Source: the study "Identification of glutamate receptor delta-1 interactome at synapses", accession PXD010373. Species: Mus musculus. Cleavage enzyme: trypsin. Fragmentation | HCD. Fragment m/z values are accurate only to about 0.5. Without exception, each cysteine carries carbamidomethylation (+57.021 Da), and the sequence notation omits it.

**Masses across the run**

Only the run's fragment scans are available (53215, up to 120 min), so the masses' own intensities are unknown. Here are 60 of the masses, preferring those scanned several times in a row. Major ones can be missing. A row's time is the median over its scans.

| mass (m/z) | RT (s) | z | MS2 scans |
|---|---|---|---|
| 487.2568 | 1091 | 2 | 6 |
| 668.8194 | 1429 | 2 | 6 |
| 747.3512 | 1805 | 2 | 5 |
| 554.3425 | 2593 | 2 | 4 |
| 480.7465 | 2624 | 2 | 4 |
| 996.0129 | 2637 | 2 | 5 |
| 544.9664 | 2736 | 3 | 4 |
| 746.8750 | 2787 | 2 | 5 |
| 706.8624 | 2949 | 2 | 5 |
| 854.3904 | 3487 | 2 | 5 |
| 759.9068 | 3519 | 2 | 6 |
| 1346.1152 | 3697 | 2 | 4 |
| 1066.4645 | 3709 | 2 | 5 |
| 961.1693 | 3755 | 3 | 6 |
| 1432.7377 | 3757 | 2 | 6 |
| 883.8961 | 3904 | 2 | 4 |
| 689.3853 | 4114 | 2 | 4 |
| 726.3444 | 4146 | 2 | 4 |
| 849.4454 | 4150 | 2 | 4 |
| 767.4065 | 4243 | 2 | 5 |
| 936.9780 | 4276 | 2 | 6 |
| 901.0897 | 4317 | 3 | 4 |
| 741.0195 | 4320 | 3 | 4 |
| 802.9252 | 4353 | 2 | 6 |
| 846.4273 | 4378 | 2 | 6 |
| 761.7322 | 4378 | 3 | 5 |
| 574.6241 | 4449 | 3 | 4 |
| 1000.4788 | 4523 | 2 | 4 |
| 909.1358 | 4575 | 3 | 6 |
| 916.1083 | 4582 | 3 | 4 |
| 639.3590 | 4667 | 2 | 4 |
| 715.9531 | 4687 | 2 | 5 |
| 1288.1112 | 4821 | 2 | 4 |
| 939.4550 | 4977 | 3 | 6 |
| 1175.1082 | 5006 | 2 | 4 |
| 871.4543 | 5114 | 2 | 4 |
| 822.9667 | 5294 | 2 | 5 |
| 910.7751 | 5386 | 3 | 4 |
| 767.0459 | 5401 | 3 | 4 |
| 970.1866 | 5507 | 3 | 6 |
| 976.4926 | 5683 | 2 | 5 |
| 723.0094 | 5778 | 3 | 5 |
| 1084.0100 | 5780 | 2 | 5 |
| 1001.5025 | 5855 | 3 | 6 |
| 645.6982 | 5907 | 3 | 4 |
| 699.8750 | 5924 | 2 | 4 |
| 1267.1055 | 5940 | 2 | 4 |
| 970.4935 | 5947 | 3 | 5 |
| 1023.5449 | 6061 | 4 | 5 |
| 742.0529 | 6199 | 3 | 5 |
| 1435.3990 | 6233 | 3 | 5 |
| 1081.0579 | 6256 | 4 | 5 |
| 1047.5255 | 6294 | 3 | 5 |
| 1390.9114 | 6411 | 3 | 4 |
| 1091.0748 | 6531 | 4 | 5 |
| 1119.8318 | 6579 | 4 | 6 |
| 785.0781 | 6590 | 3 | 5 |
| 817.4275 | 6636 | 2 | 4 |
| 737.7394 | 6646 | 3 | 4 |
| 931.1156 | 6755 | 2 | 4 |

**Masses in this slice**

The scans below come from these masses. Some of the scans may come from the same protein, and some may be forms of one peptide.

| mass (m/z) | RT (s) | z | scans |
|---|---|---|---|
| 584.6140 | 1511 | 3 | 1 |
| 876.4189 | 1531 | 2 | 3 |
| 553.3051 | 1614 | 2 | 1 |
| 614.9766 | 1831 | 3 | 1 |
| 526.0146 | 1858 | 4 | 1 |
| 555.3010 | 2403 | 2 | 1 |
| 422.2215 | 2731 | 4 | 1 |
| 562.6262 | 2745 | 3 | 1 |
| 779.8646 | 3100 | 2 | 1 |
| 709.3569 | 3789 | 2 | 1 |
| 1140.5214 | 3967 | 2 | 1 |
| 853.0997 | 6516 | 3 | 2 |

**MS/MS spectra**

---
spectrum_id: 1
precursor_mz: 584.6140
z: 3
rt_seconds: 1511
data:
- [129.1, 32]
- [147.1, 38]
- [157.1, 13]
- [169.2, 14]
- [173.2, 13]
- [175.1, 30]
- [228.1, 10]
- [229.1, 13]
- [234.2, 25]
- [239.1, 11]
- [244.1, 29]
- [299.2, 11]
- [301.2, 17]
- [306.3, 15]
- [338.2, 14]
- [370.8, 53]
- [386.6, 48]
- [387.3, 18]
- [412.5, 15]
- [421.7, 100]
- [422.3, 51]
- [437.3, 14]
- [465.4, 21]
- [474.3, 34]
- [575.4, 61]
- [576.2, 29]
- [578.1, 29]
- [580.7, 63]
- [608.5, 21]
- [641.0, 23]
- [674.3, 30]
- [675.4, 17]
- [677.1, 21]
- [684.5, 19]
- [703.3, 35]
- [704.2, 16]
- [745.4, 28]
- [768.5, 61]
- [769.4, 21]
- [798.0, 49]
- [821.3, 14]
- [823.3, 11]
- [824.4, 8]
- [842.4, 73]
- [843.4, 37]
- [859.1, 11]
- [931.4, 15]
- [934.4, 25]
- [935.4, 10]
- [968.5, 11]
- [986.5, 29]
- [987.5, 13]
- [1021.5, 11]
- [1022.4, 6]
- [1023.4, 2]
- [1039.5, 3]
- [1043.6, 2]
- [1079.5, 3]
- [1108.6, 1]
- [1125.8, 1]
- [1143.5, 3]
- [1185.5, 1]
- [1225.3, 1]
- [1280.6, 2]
Fragment annotation:
m/z 147.1: y1
m/z 474.3: y4
m/z 575.4: y5
m/z 674.3: y6
m/z 745.4: y7
m/z 842.4: y8
m/z 421.7: y8(2+)
m/z 465.4: y9(2+)
m/z 986.5: y10
m/z 175.1: b2
m/z 823.3: b10
m/z 129.1: y1-H2O
m/z 968.5: y10-H2O
m/z 157.1: b2-H2O
m/z 244.1: b3-H2O
m/z 576.2: y5 M+1
m/z 675.4: y6 M+1
m/z 843.4: y8 M+1
m/z 987.5: y10 M+1
Sequences that fit:
* SSSSSSSGVGSPAVTPTEK (0.99)
Protein: SLIT-ROBO Rho GTPase-activating protein 3 (Srgap3, Q812A2)

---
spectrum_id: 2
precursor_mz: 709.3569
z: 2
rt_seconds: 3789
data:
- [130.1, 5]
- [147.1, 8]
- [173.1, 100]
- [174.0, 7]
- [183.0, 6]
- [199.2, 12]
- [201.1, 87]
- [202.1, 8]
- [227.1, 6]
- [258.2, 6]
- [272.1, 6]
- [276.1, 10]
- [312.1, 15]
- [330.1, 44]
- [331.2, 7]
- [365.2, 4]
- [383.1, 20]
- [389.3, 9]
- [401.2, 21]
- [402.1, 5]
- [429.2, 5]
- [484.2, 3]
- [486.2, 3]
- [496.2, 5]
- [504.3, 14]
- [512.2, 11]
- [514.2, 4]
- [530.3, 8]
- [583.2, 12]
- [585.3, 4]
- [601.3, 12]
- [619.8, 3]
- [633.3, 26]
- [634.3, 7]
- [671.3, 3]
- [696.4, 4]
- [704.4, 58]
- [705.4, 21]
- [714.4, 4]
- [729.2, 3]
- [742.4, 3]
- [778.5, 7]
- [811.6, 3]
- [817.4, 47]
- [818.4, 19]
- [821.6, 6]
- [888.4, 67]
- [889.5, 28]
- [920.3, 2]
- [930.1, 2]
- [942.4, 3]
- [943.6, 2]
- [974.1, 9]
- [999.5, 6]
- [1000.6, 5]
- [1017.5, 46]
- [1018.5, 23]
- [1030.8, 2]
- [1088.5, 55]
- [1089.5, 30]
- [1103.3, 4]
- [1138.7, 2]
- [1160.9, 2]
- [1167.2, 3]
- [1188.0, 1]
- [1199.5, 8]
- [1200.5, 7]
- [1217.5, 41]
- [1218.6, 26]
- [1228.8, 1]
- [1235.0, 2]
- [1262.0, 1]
Fragment annotation:
m/z 147.1: y1
m/z 276.1: y2
m/z 389.3: y3
m/z 504.3: y4
m/z 633.3: y5
m/z 704.4: y6
m/z 817.4: y7
m/z 888.4: y8
m/z 1017.5: y9
m/z 1088.5: y10
m/z 1217.5: y11
m/z 201.1: b2
m/z 330.1: b3
m/z 401.2: b4
m/z 530.3: b5
m/z 601.3: b6
m/z 714.4: b7
m/z 130.1: y1-NH3
m/z 258.2: y2-H2O
m/z 486.2: y4-H2O
m/z 999.5: y9-H2O
m/z 1199.5: y11-H2O
m/z 183.0: b2-H2O
m/z 312.1: b3-H2O
m/z 383.1: b4-H2O
m/z 512.2: b5-H2O
m/z 583.2: b6-H2O
m/z 696.4: b7-H2O
m/z 173.1: a2
m/z 402.1: b4 M+1
m/z 634.3: y5 M+1
m/z 705.4: y6 M+1
m/z 818.4: y7 M+1
m/z 889.5: y8 M+1
m/z 1018.5: y9 M+1
m/z 1089.5: y10 M+1
m/z 1218.6: y11 M+1
Sequences that fit:
* SLEAEALAEDIEK (0.99)
Protein: SLIT-ROBO Rho GTPase-activating protein 3 (Srgap3, Q812A2)

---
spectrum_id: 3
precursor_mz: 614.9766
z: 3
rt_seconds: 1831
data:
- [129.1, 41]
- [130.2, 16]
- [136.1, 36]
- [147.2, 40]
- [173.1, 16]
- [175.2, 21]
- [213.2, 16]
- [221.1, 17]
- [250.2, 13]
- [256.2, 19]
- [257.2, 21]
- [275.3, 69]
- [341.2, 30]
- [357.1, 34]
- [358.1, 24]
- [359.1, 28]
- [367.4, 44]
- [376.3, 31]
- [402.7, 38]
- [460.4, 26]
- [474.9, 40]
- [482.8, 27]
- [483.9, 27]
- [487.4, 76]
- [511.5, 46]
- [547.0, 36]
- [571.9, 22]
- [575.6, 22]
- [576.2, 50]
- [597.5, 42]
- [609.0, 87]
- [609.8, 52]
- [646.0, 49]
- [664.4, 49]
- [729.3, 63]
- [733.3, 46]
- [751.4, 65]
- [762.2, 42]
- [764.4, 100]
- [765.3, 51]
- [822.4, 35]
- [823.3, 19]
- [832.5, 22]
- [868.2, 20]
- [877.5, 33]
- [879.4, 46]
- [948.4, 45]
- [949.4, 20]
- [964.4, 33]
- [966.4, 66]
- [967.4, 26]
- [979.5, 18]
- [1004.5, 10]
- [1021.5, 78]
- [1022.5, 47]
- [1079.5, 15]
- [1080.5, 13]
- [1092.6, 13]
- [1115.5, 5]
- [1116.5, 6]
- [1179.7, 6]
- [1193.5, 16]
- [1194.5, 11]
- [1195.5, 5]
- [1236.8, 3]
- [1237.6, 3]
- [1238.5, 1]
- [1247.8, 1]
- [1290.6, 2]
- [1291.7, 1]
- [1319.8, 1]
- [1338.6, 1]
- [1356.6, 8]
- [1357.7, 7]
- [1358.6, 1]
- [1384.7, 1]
Fragment annotation:
m/z 147.2: y1
m/z 275.3: y2
m/z 487.4: y4
m/z 764.4: y6
m/z 877.5: y7
m/z 964.4: y8
m/z 482.8: y8(2+)
m/z 1021.5: y9
m/z 511.5: y9(2+)
m/z 1092.6: y10
m/z 547.0: y10(2+)
m/z 1179.7: y11
m/z 1236.8: y12
m/z 359.1: b3
m/z 460.4: b4
m/z 664.4: b6
m/z 751.4: b7
m/z 376.3: b7(2+)
m/z 822.4: b8
m/z 879.4: b9
m/z 966.4: b10
m/z 1079.5: b11
m/z 1193.5: b12
m/z 597.5: b12(2+)
m/z 1356.6: b13
m/z 257.2: y2-H2O
m/z 1004.5: y9-NH3
m/z 402.7: b8-H2O(2+)
m/z 1338.6: b13-H2O
m/z 129.1: a1 or y1-H2O
m/z 341.2: b3-H2O or y9(3+)
m/z 609.0: precursor-H2O(3+)
m/z 136.1: immonium Y
m/z 765.3: y6 M+1
m/z 823.3: b8 M+1
m/z 967.4: b10 M+1
m/z 1022.5: y9 M+1
m/z 1194.5: b12 M+1
m/z 1237.6: y12 M+1
m/z 1357.7: b13 M+1
Sequences that fit:
* RMATFGSAGSINYPDKK (0.99)
Protein: SLIT-ROBO Rho GTPase-activating protein 3 (Srgap3, Q812A2)

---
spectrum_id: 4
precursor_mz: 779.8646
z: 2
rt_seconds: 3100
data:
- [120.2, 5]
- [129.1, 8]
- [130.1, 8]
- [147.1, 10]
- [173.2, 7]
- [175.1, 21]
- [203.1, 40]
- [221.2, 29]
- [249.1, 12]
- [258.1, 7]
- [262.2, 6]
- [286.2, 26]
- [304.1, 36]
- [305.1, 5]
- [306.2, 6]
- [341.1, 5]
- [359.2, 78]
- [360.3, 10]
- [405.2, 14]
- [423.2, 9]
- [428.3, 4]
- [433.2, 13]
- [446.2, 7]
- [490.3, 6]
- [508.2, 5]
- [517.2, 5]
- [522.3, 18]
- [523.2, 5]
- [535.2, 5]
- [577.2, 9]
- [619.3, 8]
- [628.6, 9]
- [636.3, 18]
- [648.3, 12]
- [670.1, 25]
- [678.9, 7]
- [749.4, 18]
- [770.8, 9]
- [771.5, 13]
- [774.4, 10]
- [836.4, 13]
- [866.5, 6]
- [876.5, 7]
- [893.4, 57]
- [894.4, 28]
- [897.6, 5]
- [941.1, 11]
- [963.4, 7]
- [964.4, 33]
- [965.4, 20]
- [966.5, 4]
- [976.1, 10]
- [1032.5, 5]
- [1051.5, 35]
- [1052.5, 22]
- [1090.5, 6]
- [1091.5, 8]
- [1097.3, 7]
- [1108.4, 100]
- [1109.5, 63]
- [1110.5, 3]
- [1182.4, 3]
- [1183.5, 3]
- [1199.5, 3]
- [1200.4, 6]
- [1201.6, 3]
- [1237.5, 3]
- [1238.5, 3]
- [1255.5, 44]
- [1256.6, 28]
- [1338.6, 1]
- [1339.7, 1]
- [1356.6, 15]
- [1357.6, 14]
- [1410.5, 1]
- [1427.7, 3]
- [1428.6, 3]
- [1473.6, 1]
Fragment annotation:
m/z 147.1: y1
m/z 262.2: y2
m/z 359.2: y3
m/z 522.3: y4
m/z 636.3: y5
m/z 749.4: y6
m/z 836.4: y7
m/z 893.4: y8
m/z 964.4: y9
m/z 1051.5: y10
m/z 1108.4: y11
m/z 1255.5: y12
m/z 628.6: y12(2+)
m/z 1356.6: y13
m/z 678.9: y13(2+)
m/z 1427.7: y14
m/z 203.1: b2
m/z 304.1: b3
m/z 508.2: b5
m/z 1200.4: b12
m/z 129.1: y1-H2O
m/z 341.1: y3-H2O
m/z 876.5: y8-NH3
m/z 517.2: y10-H2O(2+)
m/z 1090.5: y11-H2O
m/z 1091.5: y11-NH3
m/z 1237.5: y12-H2O
m/z 1338.6: y13-H2O
m/z 1339.7: y13-NH3
m/z 286.2: b3-H2O
m/z 433.2: b4-H2O
m/z 490.3: b5-H2O
m/z 577.2: b6-H2O
m/z 648.3: b7-H2O
m/z 1182.4: b12-H2O
m/z 1183.5: b12-NH3
m/z 175.1: a2
m/z 423.2: a4
m/z 619.3: y5-NH3 or y12-H2O(2+)
m/z 770.8: precursor-H2O(2+)
m/z 360.3: y3 M+1
m/z 523.2: y4 M+1
m/z 894.4: y8 M+1
m/z 965.4: y9 M+1
m/z 1052.5: y10 M+1
m/z 1109.5: y11 M+1
m/z 1201.6: b12 M+1
m/z 1256.6: y12 M+1
m/z 1357.6: y13 M+1
m/z 1428.6: y14 M+1
Sequences that fit:
* MATFGSAGSINYPDK (0.99)
Protein: SLIT-ROBO Rho GTPase-activating protein 3 (Srgap3, Q812A2)

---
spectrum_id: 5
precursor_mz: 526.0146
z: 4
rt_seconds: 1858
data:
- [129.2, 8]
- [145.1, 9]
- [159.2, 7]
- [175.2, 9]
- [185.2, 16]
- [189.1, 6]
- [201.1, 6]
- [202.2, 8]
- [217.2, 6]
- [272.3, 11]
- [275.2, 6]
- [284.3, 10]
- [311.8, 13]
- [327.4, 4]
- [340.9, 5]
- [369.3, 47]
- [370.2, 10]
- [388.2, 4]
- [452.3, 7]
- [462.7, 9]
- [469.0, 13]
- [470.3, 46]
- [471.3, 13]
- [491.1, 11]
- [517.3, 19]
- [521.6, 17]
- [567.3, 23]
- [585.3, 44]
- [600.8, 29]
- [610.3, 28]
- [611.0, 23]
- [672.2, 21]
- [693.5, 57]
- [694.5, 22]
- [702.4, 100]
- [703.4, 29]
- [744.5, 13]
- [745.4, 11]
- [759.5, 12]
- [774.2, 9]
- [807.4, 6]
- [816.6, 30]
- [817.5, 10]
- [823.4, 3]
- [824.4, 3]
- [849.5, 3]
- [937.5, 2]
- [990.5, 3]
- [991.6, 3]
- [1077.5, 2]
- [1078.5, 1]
Fragment annotation:
m/z 175.2: y1
m/z 272.3: y2
m/z 369.3: y3
m/z 185.2: y3(2+)
m/z 470.3: y4
m/z 585.3: y5
m/z 774.2: y15(2+)
m/z 672.2: y20(3+)
m/z 145.1: b2
m/z 202.2: b3
m/z 159.2: b4(2+)
m/z 610.3: b13(2+)
m/z 702.4: b15(2+)
m/z 816.6: b17(2+)
m/z 452.3: y4-H2O
m/z 567.3: y5-H2O
m/z 693.5: b15-H2O(2+)
m/z 807.4: b17-H2O(2+)
m/z 521.6: precursor-H2O(4+)
m/z 471.3: y4 M+1
Sequences that fit:
* SGGDTHSPPRGLGPSIDTPPR (0.99)
Protein: SLIT-ROBO Rho GTPase-activating protein 3 (Srgap3, Q812A2)

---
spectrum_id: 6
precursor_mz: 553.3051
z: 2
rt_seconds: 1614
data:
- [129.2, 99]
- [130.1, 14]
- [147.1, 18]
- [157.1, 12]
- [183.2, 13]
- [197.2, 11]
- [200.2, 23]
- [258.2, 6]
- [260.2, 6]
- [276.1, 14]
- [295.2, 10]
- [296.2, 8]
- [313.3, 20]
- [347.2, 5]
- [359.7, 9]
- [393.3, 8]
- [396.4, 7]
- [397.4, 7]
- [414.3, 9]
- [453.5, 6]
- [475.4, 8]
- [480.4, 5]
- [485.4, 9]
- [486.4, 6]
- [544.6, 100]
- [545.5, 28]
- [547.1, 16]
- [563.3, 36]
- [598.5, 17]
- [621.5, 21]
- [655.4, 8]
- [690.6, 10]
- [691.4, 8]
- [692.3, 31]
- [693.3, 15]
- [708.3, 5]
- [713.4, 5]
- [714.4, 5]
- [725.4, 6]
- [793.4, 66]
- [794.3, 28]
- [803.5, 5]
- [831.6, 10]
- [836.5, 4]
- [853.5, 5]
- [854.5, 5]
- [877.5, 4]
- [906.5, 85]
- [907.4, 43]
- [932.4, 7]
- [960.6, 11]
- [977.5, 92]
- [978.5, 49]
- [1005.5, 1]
Fragment annotation:
m/z 393.3: y3
m/z 563.3: y5
m/z 692.3: y6
m/z 793.4: y7
m/z 906.5: y8
m/z 977.5: y9
m/z 200.2: b2
m/z 313.3: b3
m/z 414.3: b4
m/z 713.4: b7
m/z 157.1: y1-H2O
m/z 960.6: y9-NH3
m/z 480.4: y9-H2O(2+)
m/z 183.2: b2-NH3
m/z 295.2: b3-H2O
m/z 396.4: b4-H2O
m/z 544.6: precursor-H2O(2+)
m/z 693.3: y6 M+1
m/z 794.3: y7 M+1
m/z 907.4: y8 M+1
m/z 978.5: y9 M+1
Sequences that fit:
* KALTEGLSMR (0.99)
Protein: SLIT-ROBO Rho GTPase-activating protein 3 (Srgap3, Q812A2)

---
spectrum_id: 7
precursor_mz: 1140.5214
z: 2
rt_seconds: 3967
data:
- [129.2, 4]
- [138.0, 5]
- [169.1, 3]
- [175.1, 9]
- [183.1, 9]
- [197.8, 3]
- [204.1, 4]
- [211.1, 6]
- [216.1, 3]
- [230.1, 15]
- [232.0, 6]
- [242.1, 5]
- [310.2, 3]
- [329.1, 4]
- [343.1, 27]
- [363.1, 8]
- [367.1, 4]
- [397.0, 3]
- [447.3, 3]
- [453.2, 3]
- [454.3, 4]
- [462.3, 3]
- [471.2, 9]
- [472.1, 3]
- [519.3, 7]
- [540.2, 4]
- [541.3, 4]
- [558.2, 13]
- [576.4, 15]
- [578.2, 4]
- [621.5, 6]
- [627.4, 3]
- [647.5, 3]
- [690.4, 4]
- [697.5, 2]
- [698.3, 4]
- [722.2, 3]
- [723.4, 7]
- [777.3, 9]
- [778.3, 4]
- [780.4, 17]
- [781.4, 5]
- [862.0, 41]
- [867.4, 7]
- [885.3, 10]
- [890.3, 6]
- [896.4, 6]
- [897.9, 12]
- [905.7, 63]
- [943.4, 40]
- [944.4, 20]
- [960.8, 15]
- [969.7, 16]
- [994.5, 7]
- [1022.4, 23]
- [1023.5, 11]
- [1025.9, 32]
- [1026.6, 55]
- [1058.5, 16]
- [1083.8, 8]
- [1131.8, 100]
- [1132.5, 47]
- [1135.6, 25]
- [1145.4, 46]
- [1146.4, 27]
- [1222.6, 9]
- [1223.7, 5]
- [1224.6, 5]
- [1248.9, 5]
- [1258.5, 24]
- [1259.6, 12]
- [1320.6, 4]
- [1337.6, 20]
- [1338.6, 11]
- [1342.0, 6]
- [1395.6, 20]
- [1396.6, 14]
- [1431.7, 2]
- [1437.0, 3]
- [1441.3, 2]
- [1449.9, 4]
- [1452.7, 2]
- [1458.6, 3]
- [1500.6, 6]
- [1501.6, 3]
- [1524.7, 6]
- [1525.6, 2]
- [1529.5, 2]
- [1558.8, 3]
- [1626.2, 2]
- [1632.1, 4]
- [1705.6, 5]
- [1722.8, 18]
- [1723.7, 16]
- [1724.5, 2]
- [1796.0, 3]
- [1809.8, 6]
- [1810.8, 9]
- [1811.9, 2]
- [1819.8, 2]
Fragment annotation:
m/z 175.1: y1
m/z 232.0: y2
m/z 363.1: y3
m/z 462.3: y4
m/z 519.3: y5
m/z 576.4: y6
m/z 723.4: y7
m/z 780.4: y8
m/z 943.4: y9
m/z 1058.5: y10
m/z 1145.4: y11
m/z 1258.5: y12
m/z 1395.6: y13
m/z 698.3: y13(2+)
m/z 1524.7: y14
m/z 1722.8: y16
m/z 862.0: y16(2+)
m/z 1809.8: y17
m/z 905.7: y17(2+)
m/z 969.7: y18(2+)
m/z 1025.9: y19(2+)
m/z 1083.8: y20(2+)
m/z 230.1: b2
m/z 343.1: b3
m/z 471.2: b4
m/z 558.2: b5
m/z 885.3: b8
m/z 1022.4: b9
m/z 1135.6: b10
m/z 1222.6: b11
m/z 1337.6: b12
m/z 1500.6: b13
m/z 896.4: y17-H2O(2+)
m/z 453.2: b4-H2O
m/z 454.3: b4-NH3
m/z 540.2: b5-H2O
m/z 541.3: b5-NH3
m/z 867.4: b8-H2O
m/z 1320.6: b12-NH3
m/z 627.4: a6
m/z 994.5: a9
m/z 1131.8: precursor-H2O(2+)
m/z 472.1: b4 M+1
m/z 781.4: y8 M+1
m/z 944.4: y9 M+1
m/z 1023.5: b9 M+1
m/z 1146.4: y11 M+1
m/z 1223.7: b11 M+1
m/z 1259.6: y12 M+1
m/z 1338.6: b12 M+1
m/z 1396.6: y13 M+1
m/z 1501.6: b13 M+1
m/z 1525.6: y14 M+1
m/z 1723.7: y16 M+1
Sequences that fit:
* NDLQSPTEHISDYGFGGVMGR (0.99)
Protein: SLIT-ROBO Rho GTPase-activating protein 3 (Srgap3, Q812A2)

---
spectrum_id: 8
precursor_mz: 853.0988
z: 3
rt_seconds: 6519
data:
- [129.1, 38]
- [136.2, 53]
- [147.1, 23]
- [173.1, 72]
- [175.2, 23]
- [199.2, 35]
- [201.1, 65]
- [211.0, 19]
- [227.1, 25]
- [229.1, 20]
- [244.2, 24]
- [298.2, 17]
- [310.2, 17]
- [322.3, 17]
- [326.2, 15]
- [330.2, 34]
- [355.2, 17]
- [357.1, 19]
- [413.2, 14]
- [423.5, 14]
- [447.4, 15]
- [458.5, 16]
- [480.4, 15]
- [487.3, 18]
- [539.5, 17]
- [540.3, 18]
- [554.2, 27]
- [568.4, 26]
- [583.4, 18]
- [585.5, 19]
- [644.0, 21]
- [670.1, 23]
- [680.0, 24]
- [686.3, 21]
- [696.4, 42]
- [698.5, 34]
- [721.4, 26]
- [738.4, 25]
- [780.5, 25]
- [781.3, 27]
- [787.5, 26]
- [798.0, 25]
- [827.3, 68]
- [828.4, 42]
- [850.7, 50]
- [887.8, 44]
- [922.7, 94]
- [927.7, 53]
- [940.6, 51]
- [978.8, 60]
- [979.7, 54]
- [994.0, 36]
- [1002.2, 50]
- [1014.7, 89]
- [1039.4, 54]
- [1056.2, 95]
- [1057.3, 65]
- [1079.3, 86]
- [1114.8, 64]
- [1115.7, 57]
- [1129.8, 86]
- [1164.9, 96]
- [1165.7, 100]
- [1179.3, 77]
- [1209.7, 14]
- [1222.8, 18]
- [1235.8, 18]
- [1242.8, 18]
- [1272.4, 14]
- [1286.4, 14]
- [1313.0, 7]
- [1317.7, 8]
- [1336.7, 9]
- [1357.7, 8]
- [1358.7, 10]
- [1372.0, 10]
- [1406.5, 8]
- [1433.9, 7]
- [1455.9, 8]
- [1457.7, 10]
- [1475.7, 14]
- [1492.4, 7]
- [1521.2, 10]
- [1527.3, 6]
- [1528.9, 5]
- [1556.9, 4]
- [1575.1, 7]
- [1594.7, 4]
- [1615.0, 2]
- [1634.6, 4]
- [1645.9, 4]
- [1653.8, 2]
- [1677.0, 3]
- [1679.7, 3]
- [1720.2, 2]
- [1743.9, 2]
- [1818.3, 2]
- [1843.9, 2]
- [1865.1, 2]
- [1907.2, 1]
Compared with scan 2, this peptide measures about 1139.58 Da heavier. Recurring here: scan 2's b2 and b3. Moved by the same mass: scan 2's y3 to 1528.9 (y13 here), y6 to 1843.9 (y16 here).
Fragment annotation:
m/z 175.2: y1
m/z 554.2: y4
m/z 738.4: y6
m/z 644.0: y11(2+)
m/z 1528.9: y13
m/z 1843.9: y16
m/z 922.7: y16(2+)
m/z 978.8: y17(2+)
m/z 1014.7: y18(2+)
m/z 1079.3: y19(2+)
m/z 1114.8: y20(2+)
m/z 1179.3: y21(2+)
m/z 1235.8: y22(2+)
m/z 201.1: b2
m/z 330.2: b3
m/z 1002.2: b19(2+)
m/z 721.4: y6-NH3
m/z 583.4: b6-H2O
m/z 696.4: b7-H2O
m/z 173.1: a2
m/z 686.3: a7
Sequences that fit:
* SLEAEALAEDIEKTMSTALHELR (0.99)
Protein: SLIT-ROBO Rho GTPase-activating protein 3 (Srgap3, Q812A2)

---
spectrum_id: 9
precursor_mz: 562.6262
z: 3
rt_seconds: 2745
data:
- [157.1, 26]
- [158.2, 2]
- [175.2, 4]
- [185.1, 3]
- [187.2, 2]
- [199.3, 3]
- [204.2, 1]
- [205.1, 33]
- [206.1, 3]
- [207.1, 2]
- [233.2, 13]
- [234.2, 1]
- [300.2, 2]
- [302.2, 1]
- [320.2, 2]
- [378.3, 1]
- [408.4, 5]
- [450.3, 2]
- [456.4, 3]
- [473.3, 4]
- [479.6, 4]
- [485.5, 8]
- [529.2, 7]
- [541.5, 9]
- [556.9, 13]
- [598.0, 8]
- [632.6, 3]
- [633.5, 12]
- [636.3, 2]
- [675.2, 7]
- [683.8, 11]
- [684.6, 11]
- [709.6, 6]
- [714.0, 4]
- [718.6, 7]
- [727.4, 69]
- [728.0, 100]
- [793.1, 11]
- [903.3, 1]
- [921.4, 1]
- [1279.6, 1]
Fragment annotation:
m/z 175.2: y1
m/z 408.4: y6(2+)
m/z 541.5: y8(2+)
m/z 598.0: y9(2+)
m/z 633.5: y10(2+)
m/z 683.8: y11(2+)
m/z 456.4: y11(3+)
m/z 727.4: y12(2+)
m/z 485.5: y12(3+)
m/z 793.1: y13(2+)
m/z 233.2: b2
m/z 320.2: b3
m/z 157.1: y1-H2O
m/z 718.6: y12-H2O(2+)
m/z 205.1: a2
m/z 556.9: precursor-H2O(3+)
Sequences that fit:
* TMSTALHELRELER (0.99)
Protein: SLIT-ROBO Rho GTPase-activating protein 3 (Srgap3, Q812A2)

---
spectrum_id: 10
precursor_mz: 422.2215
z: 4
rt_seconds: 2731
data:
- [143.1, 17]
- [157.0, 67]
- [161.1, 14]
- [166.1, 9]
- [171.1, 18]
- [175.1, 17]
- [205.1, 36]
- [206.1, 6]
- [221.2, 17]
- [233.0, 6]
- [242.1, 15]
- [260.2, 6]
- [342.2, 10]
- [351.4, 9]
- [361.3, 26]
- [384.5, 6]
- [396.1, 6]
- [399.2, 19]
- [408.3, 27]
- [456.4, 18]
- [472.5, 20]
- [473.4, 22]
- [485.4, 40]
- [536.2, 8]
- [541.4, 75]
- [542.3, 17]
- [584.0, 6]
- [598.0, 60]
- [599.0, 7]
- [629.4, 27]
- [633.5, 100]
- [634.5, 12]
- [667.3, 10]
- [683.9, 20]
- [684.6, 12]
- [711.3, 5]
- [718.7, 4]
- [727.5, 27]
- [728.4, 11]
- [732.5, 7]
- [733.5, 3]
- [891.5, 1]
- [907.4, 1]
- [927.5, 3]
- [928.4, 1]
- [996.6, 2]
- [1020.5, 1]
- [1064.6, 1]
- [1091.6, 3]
The same neutral mass as scan 9, in a different charge state and at about the same time. The peaks in common include that scan's y6(2+), y8(2+), y9(2+), y10(2+), y11(2+), y11(3+), y12(2+) and y12(3+).
Fragment annotation:
m/z 175.1: y1
m/z 408.3: y6(2+)
m/z 472.5: y7(2+)
m/z 541.4: y8(2+)
m/z 361.3: y8(3+)
m/z 598.0: y9(2+)
m/z 633.5: y10(2+)
m/z 683.9: y11(2+)
m/z 456.4: y11(3+)
m/z 727.5: y12(2+)
m/z 485.4: y12(3+)
m/z 233.0: b2
m/z 157.0: y1-H2O
m/z 927.5: y7-NH3
m/z 205.1: a2
m/z 399.2: y9(3+) or y3-H2O
m/z 928.4: y7-NH3 M+1
Sequences that fit:
* TMSTALHELRELER (0.99)
Protein: SLIT-ROBO Rho GTPase-activating protein 3 (Srgap3, Q812A2)

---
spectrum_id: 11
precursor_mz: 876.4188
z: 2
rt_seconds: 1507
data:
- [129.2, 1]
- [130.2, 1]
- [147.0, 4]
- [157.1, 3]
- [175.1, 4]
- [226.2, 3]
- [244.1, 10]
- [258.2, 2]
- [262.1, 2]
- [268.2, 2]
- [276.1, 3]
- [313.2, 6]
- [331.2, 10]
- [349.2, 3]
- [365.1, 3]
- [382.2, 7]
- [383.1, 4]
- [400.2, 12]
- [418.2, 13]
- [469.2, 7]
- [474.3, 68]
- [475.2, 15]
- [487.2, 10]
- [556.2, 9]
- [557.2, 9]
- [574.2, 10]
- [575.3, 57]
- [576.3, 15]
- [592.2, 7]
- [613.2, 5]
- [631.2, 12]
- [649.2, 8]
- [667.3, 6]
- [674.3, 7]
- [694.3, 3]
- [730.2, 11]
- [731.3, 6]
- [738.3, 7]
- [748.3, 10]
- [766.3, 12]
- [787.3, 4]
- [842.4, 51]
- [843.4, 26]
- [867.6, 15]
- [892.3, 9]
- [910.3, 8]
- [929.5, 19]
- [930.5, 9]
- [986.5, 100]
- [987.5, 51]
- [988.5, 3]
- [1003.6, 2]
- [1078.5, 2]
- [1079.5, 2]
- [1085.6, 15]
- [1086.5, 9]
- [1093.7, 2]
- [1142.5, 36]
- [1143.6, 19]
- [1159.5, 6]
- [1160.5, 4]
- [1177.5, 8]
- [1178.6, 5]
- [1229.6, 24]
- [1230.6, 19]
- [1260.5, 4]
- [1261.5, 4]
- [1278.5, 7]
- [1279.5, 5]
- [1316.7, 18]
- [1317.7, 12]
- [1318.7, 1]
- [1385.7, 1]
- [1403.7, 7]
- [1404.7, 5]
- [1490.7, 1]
The same neutral mass as scan 1, at another charge and at about the same time. Recurring here: scan 1's b2, y4, y5, y6, y8 and y10.
Fragment annotation:
m/z 276.1: y2
m/z 474.3: y4
m/z 575.3: y5
m/z 674.3: y6
m/z 842.4: y8
m/z 929.5: y9
m/z 986.5: y10
m/z 1085.6: y11
m/z 1142.5: y12
m/z 1229.6: y13
m/z 1316.7: y14
m/z 1403.7: y15
m/z 1490.7: y16
m/z 175.1: b2
m/z 262.1: b3
m/z 349.2: b4
m/z 667.3: b8
m/z 766.3: b9
m/z 910.3: b11
m/z 1078.5: b13
m/z 1177.5: b14
m/z 1278.5: b15
m/z 258.2: y2-H2O
m/z 1385.7: y15-H2O
m/z 157.1: b2-H2O
m/z 244.1: b3-H2O
m/z 331.2: b4-H2O
m/z 418.2: b5-H2O
m/z 592.2: b7-H2O
m/z 649.2: b8-H2O
m/z 748.3: b9-H2O
m/z 892.3: b11-H2O
m/z 1159.5: b14-H2O
m/z 1260.5: b15-H2O
m/z 738.3: a9
m/z 867.6: precursor-H2O(2+)
m/z 475.2: y4 M+1
m/z 576.3: y5 M+1
m/z 843.4: y8 M+1
m/z 930.5: y9 M+1
m/z 987.5: y10 M+1
m/z 1086.5: y11 M+1
m/z 1143.6: y12 M+1
m/z 1160.5: b14-H2O M+1
m/z 1178.6: b14 M+1
m/z 1230.6: y13 M+1
m/z 1261.5: b15-H2O M+1
m/z 1279.5: b15 M+1
m/z 1317.7: y14 M+1
m/z 1404.7: y15 M+1
Sequences that fit:
* SSSSSSSGVGSPAVTPTEK (0.99)
Protein: SLIT-ROBO Rho GTPase-activating protein 3 (Srgap3, Q812A2)

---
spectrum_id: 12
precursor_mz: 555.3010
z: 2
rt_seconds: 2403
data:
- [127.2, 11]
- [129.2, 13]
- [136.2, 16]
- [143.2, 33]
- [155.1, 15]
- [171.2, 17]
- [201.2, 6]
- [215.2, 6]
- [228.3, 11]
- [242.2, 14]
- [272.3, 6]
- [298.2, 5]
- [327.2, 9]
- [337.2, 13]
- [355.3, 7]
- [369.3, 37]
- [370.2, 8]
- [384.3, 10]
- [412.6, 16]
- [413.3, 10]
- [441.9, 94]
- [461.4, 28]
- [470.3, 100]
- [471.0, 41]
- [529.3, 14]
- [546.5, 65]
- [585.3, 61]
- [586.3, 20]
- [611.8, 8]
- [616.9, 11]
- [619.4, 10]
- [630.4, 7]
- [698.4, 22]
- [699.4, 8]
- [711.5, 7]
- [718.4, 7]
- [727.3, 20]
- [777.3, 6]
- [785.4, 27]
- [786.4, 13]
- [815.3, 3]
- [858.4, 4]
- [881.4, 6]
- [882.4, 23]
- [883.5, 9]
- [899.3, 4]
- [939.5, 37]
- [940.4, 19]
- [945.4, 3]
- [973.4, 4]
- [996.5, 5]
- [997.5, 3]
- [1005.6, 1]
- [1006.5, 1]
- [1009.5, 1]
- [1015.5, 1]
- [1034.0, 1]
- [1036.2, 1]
Compared with scan 5, the neutral mass is about 991.44 Da lighter. Recurring here: scan 5's y2, y3, y4 and y5.
Fragment annotation:
m/z 272.3: y2
m/z 369.3: y3
m/z 470.3: y4
m/z 585.3: y5
m/z 698.4: y6
m/z 785.4: y7
m/z 882.4: y8
m/z 441.9: y8(2+)
m/z 939.5: y9
m/z 171.2: b2
m/z 228.3: b3
m/z 461.4: y9-H2O(2+)
m/z 143.2: a2
m/z 384.3: y7-H2O(2+) or a5
m/z 546.5: precursor-H2O(2+)
m/z 370.2: y3 M+1
m/z 586.3: y5 M+1
m/z 699.4: y6 M+1
m/z 786.4: y7 M+1
m/z 883.5: y8 M+1
m/z 940.4: y9 M+1
Sequences that fit:
* GLGPSIDTPPR (0.99)
Protein: SLIT-ROBO Rho GTPase-activating protein 3 (Srgap3, Q812A2)

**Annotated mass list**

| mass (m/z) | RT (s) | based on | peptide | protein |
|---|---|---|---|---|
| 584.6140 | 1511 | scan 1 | SSSSSSSGVGSPAVTPTEK | Srgap3 |
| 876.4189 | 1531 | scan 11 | SSSSSSSGVGSPAVTPTEK | Srgap3 |
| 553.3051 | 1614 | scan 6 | KALTEGLSMR | Srgap3 |
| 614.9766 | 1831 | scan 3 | RMATFGSAGSINYPDKK | Srgap3 |
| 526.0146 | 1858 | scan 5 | SGGDTHSPPRGLGPSIDTPPR | Srgap3 |
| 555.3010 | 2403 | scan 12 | GLGPSIDTPPR | Srgap3 |
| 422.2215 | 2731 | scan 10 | TMSTALHELRELER | Srgap3 |
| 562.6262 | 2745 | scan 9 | TMSTALHELRELER | Srgap3 |
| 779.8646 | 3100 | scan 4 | MATFGSAGSINYPDK | Srgap3 |
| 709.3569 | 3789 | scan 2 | SLEAEALAEDIEK | Srgap3 |
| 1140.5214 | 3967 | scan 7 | NDLQSPTEHISDYGFGGVMGR | Srgap3 |
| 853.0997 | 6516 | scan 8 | SLEAEALAEDIEKTMSTALHELR | Srgap3 |

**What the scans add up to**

- Scans 1, 2, 3, 4, 5, 6, 7, 8, 9, 10, 11 and 12: 10 peptides of SLIT-ROBO Rho GTPase-activating protein 3 (Srgap3, Q812A2). These scans cover residues 833-853, 868-888, 913-938, 954-980 and 1068-1086 of its 1099 residues.